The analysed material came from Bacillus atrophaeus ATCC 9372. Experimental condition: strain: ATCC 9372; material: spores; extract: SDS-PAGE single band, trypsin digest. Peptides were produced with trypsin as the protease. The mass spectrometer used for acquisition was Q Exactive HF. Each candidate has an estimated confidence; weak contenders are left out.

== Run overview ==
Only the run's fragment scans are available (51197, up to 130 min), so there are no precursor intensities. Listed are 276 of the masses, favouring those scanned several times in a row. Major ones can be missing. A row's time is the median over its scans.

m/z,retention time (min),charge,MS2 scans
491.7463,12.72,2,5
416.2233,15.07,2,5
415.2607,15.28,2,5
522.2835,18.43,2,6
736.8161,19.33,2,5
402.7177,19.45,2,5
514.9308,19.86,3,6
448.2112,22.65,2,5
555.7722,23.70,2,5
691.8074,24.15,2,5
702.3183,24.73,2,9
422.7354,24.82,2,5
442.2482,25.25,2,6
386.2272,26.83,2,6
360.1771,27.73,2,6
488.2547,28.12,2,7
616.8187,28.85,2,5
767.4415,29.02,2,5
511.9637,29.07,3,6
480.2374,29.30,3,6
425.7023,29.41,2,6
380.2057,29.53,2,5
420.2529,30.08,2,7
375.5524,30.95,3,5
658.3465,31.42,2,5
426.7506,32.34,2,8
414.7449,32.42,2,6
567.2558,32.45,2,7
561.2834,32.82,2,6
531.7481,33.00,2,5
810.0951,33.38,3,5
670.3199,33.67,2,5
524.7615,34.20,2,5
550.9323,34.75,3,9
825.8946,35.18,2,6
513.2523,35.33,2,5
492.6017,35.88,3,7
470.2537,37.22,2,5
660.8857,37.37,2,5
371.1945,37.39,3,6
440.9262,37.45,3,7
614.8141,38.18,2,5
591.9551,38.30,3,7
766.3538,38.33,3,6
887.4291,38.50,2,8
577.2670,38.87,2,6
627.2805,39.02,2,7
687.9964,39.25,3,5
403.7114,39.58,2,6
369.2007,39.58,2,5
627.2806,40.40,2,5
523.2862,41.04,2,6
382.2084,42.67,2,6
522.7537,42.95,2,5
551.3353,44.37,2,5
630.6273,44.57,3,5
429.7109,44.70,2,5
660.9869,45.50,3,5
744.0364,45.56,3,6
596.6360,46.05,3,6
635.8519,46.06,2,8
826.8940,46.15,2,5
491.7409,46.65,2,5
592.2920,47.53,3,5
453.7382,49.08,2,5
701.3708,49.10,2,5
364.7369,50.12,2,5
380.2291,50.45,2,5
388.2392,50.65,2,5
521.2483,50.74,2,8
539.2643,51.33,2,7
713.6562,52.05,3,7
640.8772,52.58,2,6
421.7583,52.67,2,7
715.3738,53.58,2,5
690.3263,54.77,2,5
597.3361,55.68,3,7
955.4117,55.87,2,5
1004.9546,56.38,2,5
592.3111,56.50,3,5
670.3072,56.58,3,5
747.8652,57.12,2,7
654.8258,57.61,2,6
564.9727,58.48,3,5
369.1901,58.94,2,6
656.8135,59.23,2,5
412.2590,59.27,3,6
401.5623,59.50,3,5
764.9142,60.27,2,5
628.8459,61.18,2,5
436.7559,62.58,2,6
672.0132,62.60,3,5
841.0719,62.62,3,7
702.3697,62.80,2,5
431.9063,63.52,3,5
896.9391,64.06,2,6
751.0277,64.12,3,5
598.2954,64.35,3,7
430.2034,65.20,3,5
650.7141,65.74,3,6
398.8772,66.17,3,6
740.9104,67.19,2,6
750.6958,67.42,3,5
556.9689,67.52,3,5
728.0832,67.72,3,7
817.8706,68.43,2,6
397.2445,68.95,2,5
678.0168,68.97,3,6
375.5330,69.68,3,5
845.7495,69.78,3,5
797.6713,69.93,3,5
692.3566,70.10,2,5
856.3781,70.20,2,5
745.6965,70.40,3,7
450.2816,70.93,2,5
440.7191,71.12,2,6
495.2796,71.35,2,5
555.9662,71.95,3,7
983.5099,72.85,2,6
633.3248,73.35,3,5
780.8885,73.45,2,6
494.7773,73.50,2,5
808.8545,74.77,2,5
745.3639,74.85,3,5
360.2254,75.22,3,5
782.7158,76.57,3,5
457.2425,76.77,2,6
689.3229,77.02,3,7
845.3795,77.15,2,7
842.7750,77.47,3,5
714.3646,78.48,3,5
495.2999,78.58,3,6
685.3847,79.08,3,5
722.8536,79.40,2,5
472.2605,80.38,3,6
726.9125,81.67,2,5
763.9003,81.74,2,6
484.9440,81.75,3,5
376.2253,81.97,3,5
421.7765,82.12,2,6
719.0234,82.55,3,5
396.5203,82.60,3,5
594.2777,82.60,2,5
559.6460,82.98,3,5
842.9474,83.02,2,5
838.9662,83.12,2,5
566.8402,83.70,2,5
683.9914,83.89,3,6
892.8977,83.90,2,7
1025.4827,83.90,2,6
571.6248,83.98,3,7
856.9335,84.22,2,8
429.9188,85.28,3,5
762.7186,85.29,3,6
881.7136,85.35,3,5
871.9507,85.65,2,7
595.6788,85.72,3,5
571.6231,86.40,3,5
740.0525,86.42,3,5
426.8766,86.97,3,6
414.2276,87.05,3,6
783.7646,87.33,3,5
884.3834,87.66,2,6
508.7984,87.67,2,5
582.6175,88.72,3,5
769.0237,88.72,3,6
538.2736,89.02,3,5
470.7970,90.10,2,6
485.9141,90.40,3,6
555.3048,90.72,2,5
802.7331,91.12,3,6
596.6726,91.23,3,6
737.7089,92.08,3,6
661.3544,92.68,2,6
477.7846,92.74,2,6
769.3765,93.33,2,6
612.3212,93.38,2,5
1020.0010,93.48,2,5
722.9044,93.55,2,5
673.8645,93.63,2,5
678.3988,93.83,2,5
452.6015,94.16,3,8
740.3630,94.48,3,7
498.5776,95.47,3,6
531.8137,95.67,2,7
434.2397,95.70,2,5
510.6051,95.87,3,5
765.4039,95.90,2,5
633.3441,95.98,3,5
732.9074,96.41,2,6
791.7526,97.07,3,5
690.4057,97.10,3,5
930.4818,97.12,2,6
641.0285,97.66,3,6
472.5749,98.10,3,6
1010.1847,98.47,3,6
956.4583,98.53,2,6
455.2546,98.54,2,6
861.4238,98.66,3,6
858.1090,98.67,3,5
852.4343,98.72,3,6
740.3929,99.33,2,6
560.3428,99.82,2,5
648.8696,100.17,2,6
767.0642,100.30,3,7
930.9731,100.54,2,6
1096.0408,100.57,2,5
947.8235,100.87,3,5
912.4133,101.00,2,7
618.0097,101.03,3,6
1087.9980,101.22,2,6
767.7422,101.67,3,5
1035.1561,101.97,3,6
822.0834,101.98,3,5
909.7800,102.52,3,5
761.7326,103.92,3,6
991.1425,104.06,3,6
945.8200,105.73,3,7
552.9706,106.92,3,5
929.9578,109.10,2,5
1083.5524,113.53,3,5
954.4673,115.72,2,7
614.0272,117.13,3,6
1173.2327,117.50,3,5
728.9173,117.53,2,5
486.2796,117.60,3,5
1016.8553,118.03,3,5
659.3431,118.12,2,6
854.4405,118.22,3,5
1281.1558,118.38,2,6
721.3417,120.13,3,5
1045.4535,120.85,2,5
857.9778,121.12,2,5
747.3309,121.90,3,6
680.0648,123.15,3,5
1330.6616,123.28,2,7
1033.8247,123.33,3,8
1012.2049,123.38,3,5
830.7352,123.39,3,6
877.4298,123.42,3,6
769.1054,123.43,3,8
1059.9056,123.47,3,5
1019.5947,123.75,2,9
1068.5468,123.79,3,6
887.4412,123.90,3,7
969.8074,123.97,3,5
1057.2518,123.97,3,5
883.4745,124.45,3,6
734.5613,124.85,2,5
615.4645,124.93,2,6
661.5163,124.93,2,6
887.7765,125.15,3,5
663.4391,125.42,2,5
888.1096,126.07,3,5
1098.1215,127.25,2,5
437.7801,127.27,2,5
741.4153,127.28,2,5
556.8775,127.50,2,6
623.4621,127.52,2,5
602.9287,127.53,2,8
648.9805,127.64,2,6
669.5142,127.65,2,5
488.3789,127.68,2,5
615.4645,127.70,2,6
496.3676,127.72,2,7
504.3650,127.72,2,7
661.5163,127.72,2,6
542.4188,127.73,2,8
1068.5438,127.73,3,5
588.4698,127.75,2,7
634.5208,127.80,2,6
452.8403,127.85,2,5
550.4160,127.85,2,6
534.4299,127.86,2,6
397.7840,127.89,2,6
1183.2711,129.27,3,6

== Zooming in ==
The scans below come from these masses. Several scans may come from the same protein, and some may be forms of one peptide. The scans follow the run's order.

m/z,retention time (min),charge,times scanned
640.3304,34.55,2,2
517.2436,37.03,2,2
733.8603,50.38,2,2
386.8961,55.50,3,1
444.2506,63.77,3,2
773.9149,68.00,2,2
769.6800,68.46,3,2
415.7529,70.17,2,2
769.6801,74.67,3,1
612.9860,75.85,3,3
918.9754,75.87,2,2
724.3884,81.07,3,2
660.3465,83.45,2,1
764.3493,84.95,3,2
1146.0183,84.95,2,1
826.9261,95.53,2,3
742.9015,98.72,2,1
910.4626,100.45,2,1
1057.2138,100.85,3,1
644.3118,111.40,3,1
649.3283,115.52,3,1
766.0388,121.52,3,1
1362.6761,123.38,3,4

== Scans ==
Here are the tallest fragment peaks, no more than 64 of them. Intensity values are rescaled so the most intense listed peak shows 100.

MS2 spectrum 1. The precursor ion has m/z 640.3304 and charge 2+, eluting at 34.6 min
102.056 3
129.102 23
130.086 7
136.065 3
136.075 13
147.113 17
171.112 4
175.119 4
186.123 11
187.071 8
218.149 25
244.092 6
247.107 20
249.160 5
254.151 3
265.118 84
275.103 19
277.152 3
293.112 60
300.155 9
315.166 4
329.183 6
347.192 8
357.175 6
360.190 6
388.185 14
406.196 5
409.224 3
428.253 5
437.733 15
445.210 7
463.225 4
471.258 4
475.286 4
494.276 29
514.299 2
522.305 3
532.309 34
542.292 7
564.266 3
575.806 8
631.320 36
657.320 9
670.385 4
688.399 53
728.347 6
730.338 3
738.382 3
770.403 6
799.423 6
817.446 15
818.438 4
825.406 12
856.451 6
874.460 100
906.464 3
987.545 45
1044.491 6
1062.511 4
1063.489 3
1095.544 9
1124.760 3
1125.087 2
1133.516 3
Annotated peaks: y1 +K (147.113), y2 +A (218.149), y3 +E (347.192), y4 +K (475.286), y5 +G (532.309), y7 +GV (688.399), y8 +E (817.446), y8²⁺ (409.224), y9 +G (874.460), y9²⁺ (437.733), y10 +L (987.545), y10²⁺ (494.276), y11²⁺ +Y (575.806), b2 +EY (293.112), b3 +L (406.196), b10 (1062.511), y1-H2O (129.102), y1-NH3 (130.086), y3-H2O (329.183), y5-H2O (514.299), y7-H2O (670.385), y8-H2O (799.423), y9-H2O (856.451), b2-H2O (275.103), b3-H2O (388.185), b4-H2O (445.210), b7-H2O (730.338), b10-H2O (1044.491), a1 (102.056), a2 (265.118), precursor-H2O²⁺ (631.320), int. LG (171.112), int. GK (186.123), int. GE (187.071), int. GEG (244.092), int. YL-CO (249.160), int. YL (277.152), int. LGE (300.155), int. GKE (315.166), int. LGEG (357.175), imm. Y (136.075)
Candidate: EYLGEGVGKEAK, 0.99
From: Glutamyl-tRNA(Gln) amidotransferase subunit A (gatA, A0ABM5LTF3)

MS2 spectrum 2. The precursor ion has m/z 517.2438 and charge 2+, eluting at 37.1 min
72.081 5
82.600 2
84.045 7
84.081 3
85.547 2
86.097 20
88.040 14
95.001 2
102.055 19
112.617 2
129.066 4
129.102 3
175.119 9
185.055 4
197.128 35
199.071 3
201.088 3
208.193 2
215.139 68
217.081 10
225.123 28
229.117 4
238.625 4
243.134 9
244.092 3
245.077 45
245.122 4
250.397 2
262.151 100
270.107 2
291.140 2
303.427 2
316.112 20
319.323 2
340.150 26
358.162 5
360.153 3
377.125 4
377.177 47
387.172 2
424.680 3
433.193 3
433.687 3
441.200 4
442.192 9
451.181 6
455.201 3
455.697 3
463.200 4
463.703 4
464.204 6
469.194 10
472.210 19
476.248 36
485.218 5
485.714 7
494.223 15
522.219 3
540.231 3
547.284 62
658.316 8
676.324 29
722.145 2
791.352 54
Annotated peaks: y1 +R (175.119), y2 +S (262.151), y3 +D (377.177), y4 +V (476.248), y4²⁺ (238.625), y5 +A (547.284), y6 +E (676.324), y7 +D (791.352), b2 +EL (243.134), b3 +D (358.162), y2-NH3 (245.122), y3-NH3 (360.153), y6-H2O (658.316), y7-H2O²⁺ (387.172), b2-H2O (225.123), b3-H2O (340.150), b4-H2O (469.194), b5-H2O (540.231), a1 (102.055), a2 (215.139), int. EA (201.088), int. DE-CO (217.081), int. LD (229.117), int. DE (245.077), int. DEA (316.112), imm. V (72.081), imm. E-H2O (84.045), imm. L/I (86.097), imm. D (88.040)
Candidate: ELDEAVDSR, 0.99
From: Glutamyl-tRNA(Gln) amidotransferase subunit A (gatA, A0ABM5LTF3)

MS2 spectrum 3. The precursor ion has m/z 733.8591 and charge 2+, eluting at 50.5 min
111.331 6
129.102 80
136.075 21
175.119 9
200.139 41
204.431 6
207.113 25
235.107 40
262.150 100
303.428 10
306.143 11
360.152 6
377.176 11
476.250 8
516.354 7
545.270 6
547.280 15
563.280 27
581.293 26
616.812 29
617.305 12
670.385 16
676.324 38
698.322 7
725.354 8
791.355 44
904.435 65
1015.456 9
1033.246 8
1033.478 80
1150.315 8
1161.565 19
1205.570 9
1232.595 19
Relative to scan 2, the neutral mass is about 433.23 Da heavier. Shared peaks include that scan's y1, y2, y3, y4, y5, y6 and y7.
Annotated peaks: y1 +R (175.119), y2 +S (262.150), y3 +D (377.176), y4 +V (476.250), y5 +A (547.280), y6 +E (676.324), y7 +D (791.355), y8 +L (904.435), y9 +E (1033.478), y10 +K (1161.565), y10²⁺ (581.293), y11 +A (1232.595), y11²⁺ (616.812), b2 +AY (235.107), b3 +A (306.143), b5 +KE (563.280), b11 (1205.570), y3-NH3 (360.152), y9-H2O (1015.456), b5-H2O (545.270), a2 (207.113), precursor-NH3²⁺ (725.354), int. AK (200.139), imm. Y (136.075)
Candidate: AYAKELDEAVDSR, 0.99
From: Glutamyl-tRNA(Gln) amidotransferase subunit A (gatA, A0ABM5LTF3)

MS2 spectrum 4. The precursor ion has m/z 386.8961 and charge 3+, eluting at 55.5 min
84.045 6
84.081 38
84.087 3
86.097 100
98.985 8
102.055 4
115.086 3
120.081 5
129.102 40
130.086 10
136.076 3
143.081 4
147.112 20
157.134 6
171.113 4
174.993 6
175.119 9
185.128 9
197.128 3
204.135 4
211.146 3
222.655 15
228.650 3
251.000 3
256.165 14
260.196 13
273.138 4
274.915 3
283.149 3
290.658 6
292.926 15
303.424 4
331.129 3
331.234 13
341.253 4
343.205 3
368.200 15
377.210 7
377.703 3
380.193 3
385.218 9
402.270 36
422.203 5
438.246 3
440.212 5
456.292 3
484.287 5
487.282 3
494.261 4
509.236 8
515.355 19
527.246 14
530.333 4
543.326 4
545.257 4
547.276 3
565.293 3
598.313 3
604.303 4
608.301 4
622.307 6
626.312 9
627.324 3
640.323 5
Annotated peaks: y1 +K (147.112), y2 +L (260.196), y3 +A (331.234), y4 +A (402.270), y5 +L (515.355), b5 (545.257), y1-H2O (129.102), y1-NH3 (130.086), b4-H2O (440.212), b5-H2O (527.246), b6-H2O (626.312), a1 (102.055), int. AA-CO (115.086), int. AA (143.081), int. LA-CO (157.134), int. LA (185.128), int. LAA (256.165), imm. E-H2O (84.045), imm. K-NH3 (84.081), imm. L/I (86.097)
Candidate: EAKESVLAALK, 0.99
From: Glutamyl-tRNA(Gln) amidotransferase subunit A (gatA, A0ABM5LTF3)

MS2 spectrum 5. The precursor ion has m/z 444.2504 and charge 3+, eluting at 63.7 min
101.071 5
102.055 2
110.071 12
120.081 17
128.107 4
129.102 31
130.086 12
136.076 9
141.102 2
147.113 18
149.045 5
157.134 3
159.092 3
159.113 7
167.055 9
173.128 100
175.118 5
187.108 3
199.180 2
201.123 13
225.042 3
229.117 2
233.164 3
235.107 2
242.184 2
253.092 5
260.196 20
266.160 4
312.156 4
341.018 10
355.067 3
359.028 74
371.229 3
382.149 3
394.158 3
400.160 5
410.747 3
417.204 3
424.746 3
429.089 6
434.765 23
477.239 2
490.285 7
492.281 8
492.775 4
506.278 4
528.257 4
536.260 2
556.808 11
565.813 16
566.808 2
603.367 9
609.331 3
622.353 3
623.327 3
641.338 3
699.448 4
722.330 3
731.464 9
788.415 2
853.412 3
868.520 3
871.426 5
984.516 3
Annotated peaks: y1 +K (147.113), y2 +L (260.196), y4 +TE (490.285), y5 +I (603.367), y6 +K (731.464), y7 +H (868.520), y7²⁺ (434.765), y8²⁺ +D (492.281), y9²⁺ +F (565.813), y10²⁺ +L (622.353), b2 +SL (201.123), y1-H2O (129.102), y1-NH3 (130.086), y2-H2O (242.184), y3-H2O (371.229), y9-H2O²⁺ (556.808), a2 (173.128), int. DH (253.092), int. HK (266.160), int. FDH (400.160), int. FDHK (528.257), imm. E (102.055), imm. H (110.071), imm. F (120.081)
Candidate: SLFDHKITELK, 0.99
From: Glutamyl-tRNA(Gln) amidotransferase subunit A (gatA, A0ABM5LTF3)

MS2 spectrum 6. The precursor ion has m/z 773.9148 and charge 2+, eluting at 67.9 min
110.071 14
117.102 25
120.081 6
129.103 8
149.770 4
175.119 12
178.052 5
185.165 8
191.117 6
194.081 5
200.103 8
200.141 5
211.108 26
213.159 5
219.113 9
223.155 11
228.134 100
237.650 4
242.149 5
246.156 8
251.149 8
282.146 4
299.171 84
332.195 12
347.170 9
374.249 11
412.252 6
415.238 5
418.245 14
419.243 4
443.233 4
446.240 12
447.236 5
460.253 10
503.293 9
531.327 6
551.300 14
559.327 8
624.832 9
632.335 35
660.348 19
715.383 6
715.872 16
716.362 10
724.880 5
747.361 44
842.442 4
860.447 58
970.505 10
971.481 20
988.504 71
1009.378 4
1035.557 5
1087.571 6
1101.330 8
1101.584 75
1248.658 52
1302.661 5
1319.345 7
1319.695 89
Annotated peaks: y1 +R (175.119), y2 +A (246.156), y3 +K (374.249), y4 +E (503.293), y5 +E (632.335), y6 +D (747.361), y7 +L (860.447), y8 +Q (988.504), y9 +L (1101.584), y9²⁺ (551.300), y10 +F (1248.658), y10²⁺ (624.832), y11 +A (1319.695), y11²⁺ (660.348), b2 +VQ (228.134), b3 +A (299.171), b4 +F (446.240), b5 +L (559.327), y7-H2O (842.442), y8-NH3 (971.481), y11-NH3 (1302.661), y12-NH3²⁺ (715.872), b2-NH3 (211.108), b3-NH3 (282.146), a2 (200.141), a4 (418.245), a5 (531.327), int. AF-CO (191.117), int. QA (200.103), int. AF (219.113), int. LQ (242.149), int. AFL (332.195), int. QAF (347.170), int. QAFL (460.253), imm. F (120.081)
Candidate: VQAFLQLDEEKAR, 0.99
From: Glutamyl-tRNA(Gln) amidotransferase subunit A (gatA, A0ABM5LTF3)

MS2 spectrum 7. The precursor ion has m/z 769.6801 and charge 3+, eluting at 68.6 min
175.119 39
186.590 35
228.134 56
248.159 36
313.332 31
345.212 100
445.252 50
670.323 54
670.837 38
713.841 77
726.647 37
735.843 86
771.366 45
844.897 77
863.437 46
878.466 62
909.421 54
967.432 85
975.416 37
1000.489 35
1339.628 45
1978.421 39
Annotated peaks: y2 +TK (248.159), y3 +P (345.212), y8 (878.466), y13 (1339.628), y13²⁺ (670.323), y14²⁺ +M (735.843), y15²⁺ +A (771.366), y16²⁺ +F (844.897), y17²⁺ +E (909.421), b2 +LN (228.134)
Candidate: LNM[Oxidation]DEFAMGSSTENSGFKPTK, 0.90
From: Glutamyl-tRNA(Gln) amidotransferase subunit A (gatA, A0ABM5LTF3)

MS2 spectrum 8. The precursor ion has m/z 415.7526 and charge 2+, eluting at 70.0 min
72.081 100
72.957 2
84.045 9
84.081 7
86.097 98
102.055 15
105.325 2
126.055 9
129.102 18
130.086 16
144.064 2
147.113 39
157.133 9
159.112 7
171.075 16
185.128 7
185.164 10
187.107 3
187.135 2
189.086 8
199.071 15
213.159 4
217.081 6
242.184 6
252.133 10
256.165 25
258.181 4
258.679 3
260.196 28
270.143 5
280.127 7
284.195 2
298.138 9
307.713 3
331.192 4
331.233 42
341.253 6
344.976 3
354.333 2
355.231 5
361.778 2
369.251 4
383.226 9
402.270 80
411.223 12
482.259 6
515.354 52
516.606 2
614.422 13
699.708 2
Compared with scan 4, this peptide measures about 328.18 Da lighter. Recurring here: scan 4's y1, y2, y3, y4 and y5. Moved by the same mass: scan 4's b5 to 217.081 (b2 here).
Annotated peaks: y1 +K (147.113), y2 +L (260.196), y3 +A (331.233), y4 +A (402.270), y5 +L (515.354), y5²⁺ (258.181), y6 +V (614.422), y6²⁺ (307.713), b2 +ES (217.081), y1-H2O (129.102), y1-NH3 (130.086), y2-H2O (242.184), b2-H2O (199.071), b3-H2O (298.138), b4-H2O (411.223), b5-H2O (482.259), a1 (102.055), a2 (189.086), int. LA-CO (157.133), int. SV-CO (159.112), int. LA (185.128), int. VL-CO (185.164), int. SV (187.107), int. VL (213.159), int. LAA (256.165), int. VLA (284.195), int. VLAA (355.231), int. LAAL (369.251), imm. V (72.081), imm. E-H2O (84.045), imm. K-NH3 (84.081), imm. L/I (86.097)
Candidate: ESVLAALK, 0.99
From: Glutamyl-tRNA(Gln) amidotransferase subunit A (gatA, A0ABM5LTF3)

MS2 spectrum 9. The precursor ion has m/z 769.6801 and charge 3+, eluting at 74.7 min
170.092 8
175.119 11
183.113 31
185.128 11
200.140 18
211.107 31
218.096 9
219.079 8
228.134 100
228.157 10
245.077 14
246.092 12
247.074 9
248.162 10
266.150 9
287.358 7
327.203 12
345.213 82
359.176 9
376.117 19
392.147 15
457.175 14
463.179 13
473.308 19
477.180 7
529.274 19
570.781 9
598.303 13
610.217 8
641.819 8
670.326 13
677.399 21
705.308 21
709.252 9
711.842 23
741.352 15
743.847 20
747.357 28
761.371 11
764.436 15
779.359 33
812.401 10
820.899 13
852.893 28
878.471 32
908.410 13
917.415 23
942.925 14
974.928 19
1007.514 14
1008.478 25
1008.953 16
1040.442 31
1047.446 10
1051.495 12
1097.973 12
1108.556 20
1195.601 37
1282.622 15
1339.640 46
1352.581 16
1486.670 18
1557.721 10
Same precursor as scan 7, but 6 min later. A modification may sit on another residue here, which would move the fragments between the two sites. Recurring here: that scan's b2, y2, y3, y8, y13 and y13²⁺.
Annotated peaks: y2 +TK (248.162), y3 +P (345.213), y4 +K (473.308), y6 +GF (677.399), y7 +S (764.436), y8 +N (878.471), y9 +E (1007.514), y10 +T (1108.556), y11 +S (1195.601), y11²⁺ (598.303), y12 +S (1282.622), y12²⁺ (641.819), y13 +G (1339.640), y13²⁺ (670.326), y14 +M[Oxidation] (1486.670), y14²⁺ (743.847), y15 +A (1557.721), y15²⁺ (779.359), y16²⁺ +F (852.893), y17²⁺ +E (917.415), y18²⁺ +D (974.928), y19²⁺ +M (1040.442), b2 +LN (228.134), b3 +M (359.176), y3-H2O (327.203), y4-H2O²⁺ (228.157), y14-CH4SO²⁺ (711.842), y16-CH4SO²⁺ (820.899), y17-H2O²⁺ (908.410), b2-NH3 (211.107), b4-NH3 (457.175), a2 (200.140), int. NM-CO (218.096), int. AM[Oxidation] (219.079), int. DE (245.077), int. NM (246.092), int. MD (247.074), int. MDE (376.117), int. DEF (392.147), int. DEFA (463.179)
Candidate: LNMDEFAM[Oxidation]GSSTENSGFKPTK, 0.99
From: Glutamyl-tRNA(Gln) amidotransferase subunit A (gatA, A0ABM5LTF3)

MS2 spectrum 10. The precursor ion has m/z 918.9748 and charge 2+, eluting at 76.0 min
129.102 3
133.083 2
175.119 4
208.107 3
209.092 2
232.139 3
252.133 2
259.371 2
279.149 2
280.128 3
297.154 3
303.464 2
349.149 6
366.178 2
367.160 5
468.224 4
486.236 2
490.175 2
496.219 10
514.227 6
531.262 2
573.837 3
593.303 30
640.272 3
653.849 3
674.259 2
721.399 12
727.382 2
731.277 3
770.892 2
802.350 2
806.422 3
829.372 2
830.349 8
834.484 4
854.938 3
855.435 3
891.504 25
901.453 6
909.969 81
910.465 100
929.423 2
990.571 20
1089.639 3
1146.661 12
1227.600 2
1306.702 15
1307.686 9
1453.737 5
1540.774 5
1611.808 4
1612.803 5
Annotated peaks: y1 +R (175.119), y2 +G (232.139), y5 +PTY (593.303), y6 +K (721.399), y7 +L (834.484), y8 +G (891.504), y9 +V (990.571), y10 +V (1089.639), y11 +G (1146.661), y11²⁺ (573.837), y12 +C[Carbamidomethyl] (1306.702), y12²⁺ (653.849), y13 +F (1453.737), y13²⁺ (727.382), y14 +S (1540.774), y14²⁺ (770.892), y15 +A (1611.808), y15²⁺ (806.422), y16²⁺ +P (854.938), b3 +QPA (297.154), b5 +SF (531.262), b2-H2O (208.107), b2-NH3 (209.092), b3-H2O (279.149), b3-NH3 (280.128), b4-H2O (366.178), b4-NH3 (367.160), b5-NH3 (514.227), b6-NH3 (674.259), b7-NH3 (731.277), b8-H2O (829.372), b8-NH3 (830.349), b9-NH3 (929.423), b12-NH3 (1227.600), precursor-H2O²⁺ (909.969), precursor-NH3²⁺ (910.465), y16²⁺ 13C (855.435), y15 13C (1612.803)
Candidate: QPASFC[Carbamidomethyl]GVVGLKPTYGR, 0.99
From: Glutamyl-tRNA(Gln) amidotransferase subunit A (gatA, A0ABM5LTF3)

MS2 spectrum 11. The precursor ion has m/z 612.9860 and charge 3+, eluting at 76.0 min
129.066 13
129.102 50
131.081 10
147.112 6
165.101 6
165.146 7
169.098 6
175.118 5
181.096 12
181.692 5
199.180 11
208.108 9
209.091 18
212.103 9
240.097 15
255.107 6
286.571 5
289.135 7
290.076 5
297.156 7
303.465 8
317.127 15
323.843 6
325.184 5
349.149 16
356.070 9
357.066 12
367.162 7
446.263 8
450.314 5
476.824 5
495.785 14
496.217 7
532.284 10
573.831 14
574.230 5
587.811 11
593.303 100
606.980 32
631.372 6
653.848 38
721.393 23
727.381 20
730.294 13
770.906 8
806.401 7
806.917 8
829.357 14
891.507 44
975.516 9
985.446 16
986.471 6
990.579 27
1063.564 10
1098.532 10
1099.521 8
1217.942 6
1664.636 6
Same neutral mass as scan 10, at another charge and at about the same time. Recurring here: that scan's y5, y6, y8, y9, y11²⁺, y12²⁺, y13²⁺ and y14²⁺.
Annotated peaks: y1 +R (175.118), y5 (593.303), y6 +K (721.393), y8 +GL (891.507), y8²⁺ (446.263), y9 +V (990.579), y9²⁺ (495.785), y11²⁺ +GV (573.831), y12²⁺ +C[Carbamidomethyl] (653.848), y13²⁺ +F (727.381), y14²⁺ +S (770.906), b3 +QPA (297.156), b2-H2O (208.108), b2-NH3 (209.091), b4-NH3 (367.162), b7-H2O (730.294), b8-H2O (829.357), b10-H2O (985.446), b11-H2O (1098.532), b11-NH3 (1099.521), precursor-H2O³⁺ (606.980), int. PA (169.098), int. C[Carbamidomethyl]GV (317.127)
Candidate: QPASFC[Carbamidomethyl]GVVGLKPTYGR, 0.99
From: Glutamyl-tRNA(Gln) amidotransferase subunit A (gatA, A0ABM5LTF3)

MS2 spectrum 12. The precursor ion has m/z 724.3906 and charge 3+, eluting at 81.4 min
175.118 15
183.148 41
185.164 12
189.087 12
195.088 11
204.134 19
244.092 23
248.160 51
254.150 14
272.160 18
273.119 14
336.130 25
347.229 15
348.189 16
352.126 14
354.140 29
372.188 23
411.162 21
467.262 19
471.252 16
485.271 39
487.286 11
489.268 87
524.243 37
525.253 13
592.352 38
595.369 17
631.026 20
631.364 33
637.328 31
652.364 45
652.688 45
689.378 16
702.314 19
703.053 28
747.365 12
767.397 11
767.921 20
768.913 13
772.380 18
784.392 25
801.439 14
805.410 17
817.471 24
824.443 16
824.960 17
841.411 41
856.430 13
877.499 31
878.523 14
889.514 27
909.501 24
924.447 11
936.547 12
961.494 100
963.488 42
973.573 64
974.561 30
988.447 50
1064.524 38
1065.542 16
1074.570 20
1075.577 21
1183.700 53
Annotated peaks: y2 +TK (248.160), y3 +V (347.229), y6 +DNI (689.378), y7 +K (817.471), y9 +GV (973.573), y9²⁺ (487.286), y11 +PI (1183.700), y11²⁺ (592.352), y14²⁺ +FGM[Oxidation] (767.921), y17²⁺ +GLL (909.501), y18³⁺ +H (652.364), b3 +SEH (354.140), b4 +G (411.162), b5 +L (524.243), b6 +L (637.328), b7 +F (784.392), b8 +G (841.411), b9 +M[Oxidation] (988.447), b16²⁺ (856.430), b3-H2O (336.130), a2 (189.087), precursor-CH4SO³⁺ (703.053), int. KDNI (471.252)
Candidate: SEHGLLFGM[Oxidation]PIGVKDNIVTK, 0.99
From: Glutamyl-tRNA(Gln) amidotransferase subunit A (gatA, A0ABM5LTF3)

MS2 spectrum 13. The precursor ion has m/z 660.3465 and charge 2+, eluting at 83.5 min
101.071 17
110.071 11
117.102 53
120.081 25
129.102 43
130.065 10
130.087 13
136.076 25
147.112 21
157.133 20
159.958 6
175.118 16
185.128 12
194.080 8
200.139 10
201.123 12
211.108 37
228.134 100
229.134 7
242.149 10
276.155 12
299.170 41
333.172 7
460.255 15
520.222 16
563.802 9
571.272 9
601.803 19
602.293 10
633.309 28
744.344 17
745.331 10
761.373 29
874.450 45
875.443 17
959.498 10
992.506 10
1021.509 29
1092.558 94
Compared with scan 6, the neutral mass is about 227.14 Da lighter. Shared peaks include scan 6's b2 and b3. Shifted by that mass: that scan's y3 to 147.112 (y1 here), y4 to 276.155 (y2 here), y6 to 520.222 (y4 here), y7 to 633.309 (y5 here), y8 to 761.373 (y6 here).
Annotated peaks: y1 +K (147.112), y2 +E (276.155), y4 +DE (520.222), y5 +L (633.309), y6 +Q (761.373), y7 +L (874.450), y8 +F (1021.509), y9 +A (1092.558), b2 +VQ (228.134), b3 +A (299.170), y1-H2O (129.102), y1-NH3 (130.087), y6-NH3 (744.344), y10-H2O²⁺ (601.803), y10-NH3²⁺ (602.293), b2-NH3 (211.108), a2 (200.139), int. LQ (242.149), int. QAFL (460.255), imm. Q (101.071), imm. F (120.081)
Candidate: VQAFLQLDEEK, 0.99
From: Glutamyl-tRNA(Gln) amidotransferase subunit A (gatA, A0ABM5LTF3)

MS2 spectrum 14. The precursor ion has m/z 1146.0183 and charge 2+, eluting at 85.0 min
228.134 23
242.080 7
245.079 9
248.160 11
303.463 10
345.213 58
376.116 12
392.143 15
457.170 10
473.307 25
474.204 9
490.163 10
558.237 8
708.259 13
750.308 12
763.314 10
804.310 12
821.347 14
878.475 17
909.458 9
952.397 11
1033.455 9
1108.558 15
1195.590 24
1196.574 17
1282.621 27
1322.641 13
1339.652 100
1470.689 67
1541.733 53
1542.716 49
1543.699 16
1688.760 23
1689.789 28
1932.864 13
Relative to scan 7, the neutral mass is about 16.00 Da lighter. Shared peaks include that scan's b2, y2, y3, y8 and y13.
Annotated peaks: y2 +TK (248.160), y3 +P (345.213), y4 +K (473.307), y8 (878.475), y10 +TE (1108.558), y11 +S (1195.590), y12 +S (1282.621), y13 +G (1339.652), y14 +M (1470.689), y15 +A (1541.733), y18 +DEF (1932.864), b2 +LN (228.134), b4 +MD (474.204), b6 +EF (750.308), b7 +A (821.347), b8 +M (952.397), y13-NH3 (1322.641), b4-NH3 (457.170), b7-NH3 (804.310), int. DE (245.079), int. MDE (376.116), int. DEF (392.143), int. NMDE (490.163)
Candidate: LNMDEFAMGSSTENSGFKPTK, 0.99
From: Glutamyl-tRNA(Gln) amidotransferase subunit A (gatA, A0ABM5LTF3)

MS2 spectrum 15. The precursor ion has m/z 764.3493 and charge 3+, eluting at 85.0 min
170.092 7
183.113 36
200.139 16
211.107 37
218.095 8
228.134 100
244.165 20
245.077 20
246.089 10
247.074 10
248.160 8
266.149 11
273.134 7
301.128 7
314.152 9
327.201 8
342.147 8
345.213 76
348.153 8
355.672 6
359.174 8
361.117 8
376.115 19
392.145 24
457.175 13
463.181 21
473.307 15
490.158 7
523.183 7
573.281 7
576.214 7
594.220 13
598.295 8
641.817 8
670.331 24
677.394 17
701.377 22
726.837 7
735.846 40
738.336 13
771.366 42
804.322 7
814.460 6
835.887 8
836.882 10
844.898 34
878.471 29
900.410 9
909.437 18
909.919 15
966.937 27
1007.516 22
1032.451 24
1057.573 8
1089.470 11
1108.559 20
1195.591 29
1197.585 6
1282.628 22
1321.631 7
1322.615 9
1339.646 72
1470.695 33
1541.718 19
The same neutral mass as scan 14, in a different charge state and at about the same time. Recurring here: that scan's y4, y8, y10, y11, y12, y13, y14 and y15.
Annotated peaks: y2 +TK (248.160), y3 +P (345.213), y4 +K (473.307), y6 +GF (677.394), y8 +NS (878.471), y9 +E (1007.516), y10 +T (1108.559), y11 +S (1195.591), y11²⁺ (598.295), y12 +S (1282.628), y12²⁺ (641.817), y13 +G (1339.646), y13²⁺ (670.331), y14 +M (1470.695), y14²⁺ (735.846), y15 +A (1541.718), y15²⁺ (771.366), y16²⁺ +F (844.898), y18²⁺ +DE (966.937), y19²⁺ +M (1032.451), y20²⁺ +N (1089.470), b2 +LN (228.134), b3 +M (359.174), y3-H2O (327.201), y13-H2O (1321.631), y13-NH3 (1322.615), y14-H2O²⁺ (726.837), y16-H2O²⁺ (835.887), y17-H2O²⁺ (900.410), b2-NH3 (211.107), b3-NH3 (342.147), b4-NH3 (457.175), b7-NH3 (804.322), a2 (200.139), int. NM-CO (218.095), int. DE (245.077), int. NM (246.089), int. MD (247.074), int. EFA (348.153), int. NMD (361.117), int. MDE (376.115), int. DEF (392.145), int. DEFA (463.181), int. NMDE (490.158), int. MDEF (523.183)
Candidate: LNMDEFAMGSSTENSGFKPTK, 0.99
From: Glutamyl-tRNA(Gln) amidotransferase subunit A (gatA, A0ABM5LTF3)

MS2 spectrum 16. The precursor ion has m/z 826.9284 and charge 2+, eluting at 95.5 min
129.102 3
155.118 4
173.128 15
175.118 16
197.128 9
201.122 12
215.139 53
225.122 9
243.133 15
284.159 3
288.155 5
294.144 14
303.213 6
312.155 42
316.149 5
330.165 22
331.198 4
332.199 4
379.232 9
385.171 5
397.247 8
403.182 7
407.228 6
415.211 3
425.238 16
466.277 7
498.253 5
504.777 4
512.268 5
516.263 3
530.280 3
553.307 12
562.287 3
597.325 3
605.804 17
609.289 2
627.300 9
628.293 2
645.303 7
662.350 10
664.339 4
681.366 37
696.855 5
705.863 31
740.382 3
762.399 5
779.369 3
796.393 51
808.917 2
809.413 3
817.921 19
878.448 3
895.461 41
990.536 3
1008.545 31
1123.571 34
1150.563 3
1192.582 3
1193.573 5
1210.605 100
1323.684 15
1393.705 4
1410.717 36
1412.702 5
Annotated peaks: y1 +R (175.118), y2 +K (303.213), y3 +Y (466.277), y4 +S (553.307), y5 +Q (681.366), y6 +D (796.393), y7 +V (895.461), y8 +L (1008.545), y8²⁺ (504.777), y9 +D (1123.571), y9²⁺ (562.287), y10 +S (1210.605), y10²⁺ (605.804), y11 +I (1323.684), y11²⁺ (662.350), y12 +S (1410.717), y12²⁺ (705.863), y13²⁺ +I (762.399), b2 +EI (243.133), b3 +S (330.165), b5 +IS (530.280), b6 +D (645.303), y5-NH3 (664.339), y6-NH3 (779.369), y8-H2O (990.536), y10-H2O (1192.582), y10-NH3 (1193.573), y12-H2O²⁺ (696.855), b2-H2O (225.122), b3-H2O (312.155), b4-H2O (425.238), b5-H2O (512.268), b6-H2O (627.300), b7-H2O (740.382), a2 (215.139), precursor-H2O²⁺ (817.921), int. IS-CO (173.128), int. IS (201.122), int. SIS (288.155), int. ISD (316.149), int. SISD (403.182)
Candidate: EISISDLVDQSYKR, 0.99
From: Glutamyl-tRNA(Gln) amidotransferase subunit A (gatA, A0ABM5LTF3)

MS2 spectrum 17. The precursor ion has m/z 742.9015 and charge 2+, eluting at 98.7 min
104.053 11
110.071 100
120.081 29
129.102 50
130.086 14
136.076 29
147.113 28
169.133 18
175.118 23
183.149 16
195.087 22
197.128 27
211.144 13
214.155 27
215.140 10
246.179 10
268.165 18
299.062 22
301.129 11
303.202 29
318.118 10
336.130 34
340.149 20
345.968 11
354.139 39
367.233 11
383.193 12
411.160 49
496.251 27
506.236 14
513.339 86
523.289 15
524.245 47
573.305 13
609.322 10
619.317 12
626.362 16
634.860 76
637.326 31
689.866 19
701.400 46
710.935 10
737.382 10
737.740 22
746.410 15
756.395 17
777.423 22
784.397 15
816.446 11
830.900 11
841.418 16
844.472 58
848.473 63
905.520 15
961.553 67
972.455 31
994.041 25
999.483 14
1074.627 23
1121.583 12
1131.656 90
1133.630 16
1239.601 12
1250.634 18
Relative to scan 12, this peptide measures about 686.36 Da lighter. Shared peaks include that scan's b3, b4, b5, b6, b7 and b8.
Annotated peaks: y1 +K (147.113), y2 +V (246.179), y3 +G (303.202), y5 +PI (513.339), y7 +GM (701.400), y8 +F (848.473), y9 +L (961.553), y10 +L (1074.627), y11 +G (1131.656), y12²⁺ +H (634.860), b3 +SEH (354.139), b4 +G (411.160), b5 +L (524.245), b6 +L (637.326), b7 +F (784.397), b8 +G (841.418), b9 +M (972.455), b12 +PIG (1239.601), y1-H2O (129.102), y1-NH3 (130.086), b3-H2O (336.130), b5-H2O (506.236), b6-H2O (619.317), a5 (496.251), int. PI-CO (183.149), int. HG (195.087), int. PI (211.144), int. PIG (268.165), int. PIGV (367.233), imm. M (104.053), imm. H (110.071), imm. F (120.081)
Candidate: SEHGLLFGMPIGVK, 0.99
From: Glutamyl-tRNA(Gln) amidotransferase subunit A (gatA, A0ABM5LTF3)

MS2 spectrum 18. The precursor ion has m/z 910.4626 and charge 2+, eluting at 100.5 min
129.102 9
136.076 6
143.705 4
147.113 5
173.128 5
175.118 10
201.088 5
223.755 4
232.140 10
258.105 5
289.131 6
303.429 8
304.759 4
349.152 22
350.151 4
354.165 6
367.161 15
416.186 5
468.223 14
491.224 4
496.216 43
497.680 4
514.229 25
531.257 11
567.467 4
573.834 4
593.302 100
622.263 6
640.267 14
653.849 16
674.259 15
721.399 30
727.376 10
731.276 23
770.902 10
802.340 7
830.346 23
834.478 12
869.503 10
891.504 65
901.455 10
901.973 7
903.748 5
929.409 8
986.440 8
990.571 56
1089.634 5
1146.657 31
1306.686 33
Compared with scan 10, the neutral mass is about 17.02 Da lighter. The peaks in common include that scan's y9, y10, y11, y11²⁺, y12, y12²⁺, y13²⁺ and y14²⁺. Shifted by that mass: that scan's b5 to 514.229.
Annotated peaks: y1 +R (175.118), y2 +G (232.140), y5 +PTY (593.302), y6 +K (721.399), y7 +L (834.478), y8 +G (891.504), y9 +V (990.571), y10 +V (1089.634), y11 +G (1146.657), y11²⁺ (573.834), y12 +C[Carbamidomethyl] (1306.686), y12²⁺ (653.849), y13²⁺ +F (727.376), y14²⁺ +S (770.902), b4 (367.161), b5 +F (514.229), b6 +C[Carbamidomethyl] (674.259), b7 +G (731.276), b8 +V (830.346), b9 +V (929.409), b10 +G (986.440), b4-H2O (349.152), b5-H2O (496.216), precursor-H2O²⁺ (901.455), imm. Y (136.076)
Candidate: [Gln->pyro-Glu]-QPASFC[Carbamidomethyl]GVVGLKPTYGR, 0.99
From: Glutamyl-tRNA(Gln) amidotransferase subunit A (gatA, A0ABM5LTF3)

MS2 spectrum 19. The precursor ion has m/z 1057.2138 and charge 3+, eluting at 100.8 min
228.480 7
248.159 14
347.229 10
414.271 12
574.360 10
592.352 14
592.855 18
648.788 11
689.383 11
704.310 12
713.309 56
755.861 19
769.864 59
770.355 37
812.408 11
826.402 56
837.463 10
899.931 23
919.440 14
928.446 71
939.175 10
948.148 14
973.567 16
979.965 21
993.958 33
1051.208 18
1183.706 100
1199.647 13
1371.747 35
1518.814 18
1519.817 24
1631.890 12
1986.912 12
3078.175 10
Against scan 12, this peptide measures about 998.47 Da heavier. Shared peaks include scan 12's y2, y3, y6, y9, y11 and y11²⁺. Shifted by that mass: that scan's b9 to 1986.912 (b18 here).
Annotated peaks: y2 +TK (248.159), y3 +V (347.229), y5 +NI (574.360), y6 +D (689.383), y9 +GVK (973.567), y11 +PI (1183.706), y11²⁺ (592.352), y13 +GM (1371.747), y14 +F (1518.814), y15 +L (1631.890), y22²⁺ (1199.647), b13²⁺ (713.309), b14²⁺ +L (769.864), b15²⁺ +L (826.402), b16²⁺ +F (899.931), b17²⁺ +G (928.446), b18 +M (1986.912), b18²⁺ (993.958), b13-H2O²⁺ (704.310), b17-H2O²⁺ (919.440), precursor-H2O³⁺ (1051.208), y11²⁺ 13C (592.855), y14 13C (1519.817)
Candidate: ELDEAVDSRSEHGLLFGMPIGVKDNIVTK, 0.90
From: Glutamyl-tRNA(Gln) amidotransferase subunit A (gatA, A0ABM5LTF3)

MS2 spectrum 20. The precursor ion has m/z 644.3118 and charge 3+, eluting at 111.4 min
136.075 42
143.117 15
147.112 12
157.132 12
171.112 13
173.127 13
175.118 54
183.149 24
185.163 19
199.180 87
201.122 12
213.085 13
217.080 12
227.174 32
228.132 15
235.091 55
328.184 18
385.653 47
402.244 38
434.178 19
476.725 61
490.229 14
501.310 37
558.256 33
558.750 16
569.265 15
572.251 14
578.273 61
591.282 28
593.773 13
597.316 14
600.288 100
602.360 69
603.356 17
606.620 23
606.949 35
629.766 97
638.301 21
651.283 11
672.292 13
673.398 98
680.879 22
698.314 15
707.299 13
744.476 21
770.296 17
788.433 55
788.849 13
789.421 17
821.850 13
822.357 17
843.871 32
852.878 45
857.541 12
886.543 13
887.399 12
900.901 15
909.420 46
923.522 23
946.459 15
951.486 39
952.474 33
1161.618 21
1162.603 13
Annotated peaks: y1 +R (175.118), y3 +VQ (402.244), y4 +V (501.310), y5 +T (602.360), y6 +A (673.398), y8 +YD (951.486), y10 +PI (1161.618), y14²⁺ (852.878), y15²⁺ +L (909.420), b2 +IL (227.174), b6 (770.296), y14-H2O²⁺ (843.871), y15-NH3²⁺ (900.901), a2 (199.180), precursor-H2O³⁺ (638.301), int. TV-CO (173.127), int. TV (201.122), int. VQ (228.132), imm. Y (136.075)
Candidate: ILENFDPIYDATVVQR with a calcium ion in place of two protons (+37.947 Da) (unlocalised), 0.90
From: Glutamyl-tRNA(Gln) amidotransferase subunit A (gatA, A0ABM5LTF3)

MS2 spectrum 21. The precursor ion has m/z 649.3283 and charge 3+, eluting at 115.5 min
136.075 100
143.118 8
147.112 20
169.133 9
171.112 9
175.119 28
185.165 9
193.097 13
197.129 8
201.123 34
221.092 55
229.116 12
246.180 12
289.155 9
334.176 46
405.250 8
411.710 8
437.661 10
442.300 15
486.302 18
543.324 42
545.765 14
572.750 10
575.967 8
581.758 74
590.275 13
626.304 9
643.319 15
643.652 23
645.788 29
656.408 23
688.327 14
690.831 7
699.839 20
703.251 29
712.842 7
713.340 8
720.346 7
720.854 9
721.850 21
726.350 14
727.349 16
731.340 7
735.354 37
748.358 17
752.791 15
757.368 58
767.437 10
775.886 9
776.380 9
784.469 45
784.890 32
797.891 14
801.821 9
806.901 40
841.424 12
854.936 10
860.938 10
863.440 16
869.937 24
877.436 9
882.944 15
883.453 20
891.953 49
Annotated peaks: y1 +R (175.119), y4 +PIT (486.302), y5 +G (543.324), y6 +I (656.408), y7 +Q (784.469), y13²⁺ (721.850), y14²⁺ +A (757.368), y15²⁺ +V (806.901), y16²⁺ +L (863.440), y16³⁺ (575.967), y17²⁺ +G (891.953), b2 +YG (221.092), b3 +L (334.176), y7-NH3 (767.437), y13-H2O²⁺ (712.842), y13-NH3²⁺ (713.340), y14-H2O²⁺ (748.358), y15-H2O²⁺ (797.891), y16-NH3²⁺ (854.936), y17-H2O²⁺ (882.944), a2 (193.097), precursor-H2O³⁺ (643.319), precursor-NH3³⁺ (643.652), int. GL-CO (143.118), int. GL (171.112), int. SL (201.123), imm. Y (136.075), y17-H2O²⁺ 13C (883.453)
Candidate: YGLVAFASSLDQIGPITR and a calcium ion in place of two protons (+37.947 Da), position not fixed by the fragments, 0.90
From: Glutamyl-tRNA(Gln) amidotransferase subunit A (gatA, A0ABM5LTF3)

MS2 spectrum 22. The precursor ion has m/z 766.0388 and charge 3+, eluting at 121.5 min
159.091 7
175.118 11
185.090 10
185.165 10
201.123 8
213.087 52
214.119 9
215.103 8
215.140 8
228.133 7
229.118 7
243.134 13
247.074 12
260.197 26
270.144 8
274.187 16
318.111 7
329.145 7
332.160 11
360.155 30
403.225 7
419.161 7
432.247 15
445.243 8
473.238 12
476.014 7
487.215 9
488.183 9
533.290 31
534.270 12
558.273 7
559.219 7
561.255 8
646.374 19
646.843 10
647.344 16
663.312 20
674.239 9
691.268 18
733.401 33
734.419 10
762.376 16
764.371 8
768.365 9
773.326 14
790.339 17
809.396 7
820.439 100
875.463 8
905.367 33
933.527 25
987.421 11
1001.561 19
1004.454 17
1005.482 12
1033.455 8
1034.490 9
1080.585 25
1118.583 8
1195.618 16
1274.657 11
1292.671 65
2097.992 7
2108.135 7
Annotated peaks: y2 +IK (260.197), y4 +GD (432.247), y5 +T (533.290), y6 +L (646.374), y7 +S (733.401), y8 +S (820.439), y9 +L (933.527), y10 +F (1080.585), y11 +D (1195.618), y12 +P (1292.671), y12²⁺ (646.843), b2 +MD (247.074), b3 +A (318.111), b4 +T (419.161), b7 +SAN (691.268), b8 +V (790.339), b9 +D (905.367), b10 +V (1004.454), y12-H2O (1274.657), b5-H2O (488.183), b6-H2O (559.219), b7-NH3 (674.239), b8-NH3 (773.326), b10-NH3 (987.421), int. PD-CO (185.090), int. LS (201.123), int. PD (213.087), int. NV (214.119), int. VD (215.103), int. LT (215.140), int. DI (229.118), int. NVD (329.145), int. PDF (360.155), int. PDFL (473.238), y12²⁺ 13C (647.344)
Candidate: MDATSANVDVPDFLSSLTGDIK, 0.99
From: Glutamyl-tRNA(Gln) amidotransferase subunit A (gatA, A0ABM5LTF3)

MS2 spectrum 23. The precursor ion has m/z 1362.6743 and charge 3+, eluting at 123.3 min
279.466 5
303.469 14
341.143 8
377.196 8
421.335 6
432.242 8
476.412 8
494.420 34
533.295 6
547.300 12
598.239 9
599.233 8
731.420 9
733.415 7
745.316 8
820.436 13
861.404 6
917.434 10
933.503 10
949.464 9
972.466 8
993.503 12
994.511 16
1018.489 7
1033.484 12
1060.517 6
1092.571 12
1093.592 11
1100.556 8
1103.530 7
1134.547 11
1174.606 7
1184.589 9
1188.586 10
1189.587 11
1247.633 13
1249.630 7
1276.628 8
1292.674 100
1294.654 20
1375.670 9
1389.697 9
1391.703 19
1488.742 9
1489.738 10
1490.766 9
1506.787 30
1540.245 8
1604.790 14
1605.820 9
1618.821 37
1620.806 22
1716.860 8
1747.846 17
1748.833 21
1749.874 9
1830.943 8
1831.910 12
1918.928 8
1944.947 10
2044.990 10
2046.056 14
Annotated peaks: y4 (432.242), y5 +T (533.295), y7 +SL (733.415), y8 +S (820.436), y9 +L (933.503), y12 +PDF (1292.674), y14 +DV (1506.787), y15 +V (1605.820), y31²⁺ (1604.790), b11 (1188.586), b18 (1918.928), b21²⁺ +DAT (1103.530), y14-H2O (1488.742), y14-NH3 (1489.738), b6-H2O (598.239), b6-NH3 (599.233), b7-H2O (745.316), b9-NH3 (972.466), b11 13C (1189.587)
Candidate: SVEDNAFLLQAISGVDKMDATSAN[Deamidated]VDVPDFLSSLTGDIK with an M+2 precursor, 0.75; alternatively SVEDNAFLLQAISGVDKMDATSANVDVPDFLSSLTGDIK with an M+3 precursor, 0.05; alternatively SVEDNAFLLQ[Deamidated]AISGVDKMDATSANVDVPDFLSSLTGDIK with an M+2 precursor, 0.05
From: Glutamyl-tRNA(Gln) amidotransferase subunit A (gatA, A0ABM5LTF3)

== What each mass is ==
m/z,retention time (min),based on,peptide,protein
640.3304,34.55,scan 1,EYLGEGVGKEAK,gatA
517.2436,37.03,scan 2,ELDEAVDSR,gatA
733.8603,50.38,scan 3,AYAKELDEAVDSR,gatA
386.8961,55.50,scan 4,EAKESVLAALK,gatA
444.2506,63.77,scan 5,SLFDHKITELK,gatA
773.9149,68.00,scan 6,VQAFLQLDEEKAR,gatA
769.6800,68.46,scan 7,LNM[Oxidation]DEFAMGSSTENSGFKPTK,gatA
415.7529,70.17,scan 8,ESVLAALK,gatA
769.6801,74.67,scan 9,LNMDEFAM[Oxidation]GSSTENSGFKPTK,gatA
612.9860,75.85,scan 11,QPASFC[Carbamidomethyl]GVVGLKPTYGR,gatA
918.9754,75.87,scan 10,QPASFC[Carbamidomethyl]GVVGLKPTYGR,gatA
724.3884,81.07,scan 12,SEHGLLFGM[Oxidation]PIGVKDNIVTK,gatA
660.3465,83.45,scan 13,VQAFLQLDEEK,gatA
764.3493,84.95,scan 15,LNMDEFAMGSSTENSGFKPTK,gatA
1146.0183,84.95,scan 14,LNMDEFAMGSSTENSGFKPTK,gatA
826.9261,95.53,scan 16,EISISDLVDQSYKR,gatA
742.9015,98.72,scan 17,SEHGLLFGMPIGVK,gatA
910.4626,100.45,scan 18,[Gln->pyro-Glu]-QPASFC[Carbamidomethyl]GVVGLKPTYGR,gatA
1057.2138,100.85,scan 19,ELDEAVDSRSEHGLLFGMPIGVKDNIVTK,gatA
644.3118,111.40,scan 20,"ILENFDPIYDATVVQR plus a calcium ion in place of two protons (+37.947 Da), site not determined",gatA
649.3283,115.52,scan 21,YGLVAFASSLDQIGPITR with a calcium ion in place of two protons (+37.947 Da) (unlocalised),gatA
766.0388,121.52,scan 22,MDATSANVDVPDFLSSLTGDIK,gatA
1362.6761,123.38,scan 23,SVEDNAFLLQAISGVDKMDATSAN[Deamidated]VDVPDFLSSLTGDIK with an M+2 precursor (uncertain),gatA

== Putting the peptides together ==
- Scans 1, 2, 3, 4, 5, 6, 7, 8, 9, 10, 11, 12, 13, 14, 15, 16, 17, 18, 19, 20, 21, 22 and 23: 18 peptides of Glutamyl-tRNA(Gln) amidotransferase subunit A (gatA, A0ABM5LTF3). These scans cover residues 2-12, 19-32, 40-85, 95-110, 122-142, 181-197, 201-257 and 266-285 of its 485 residues.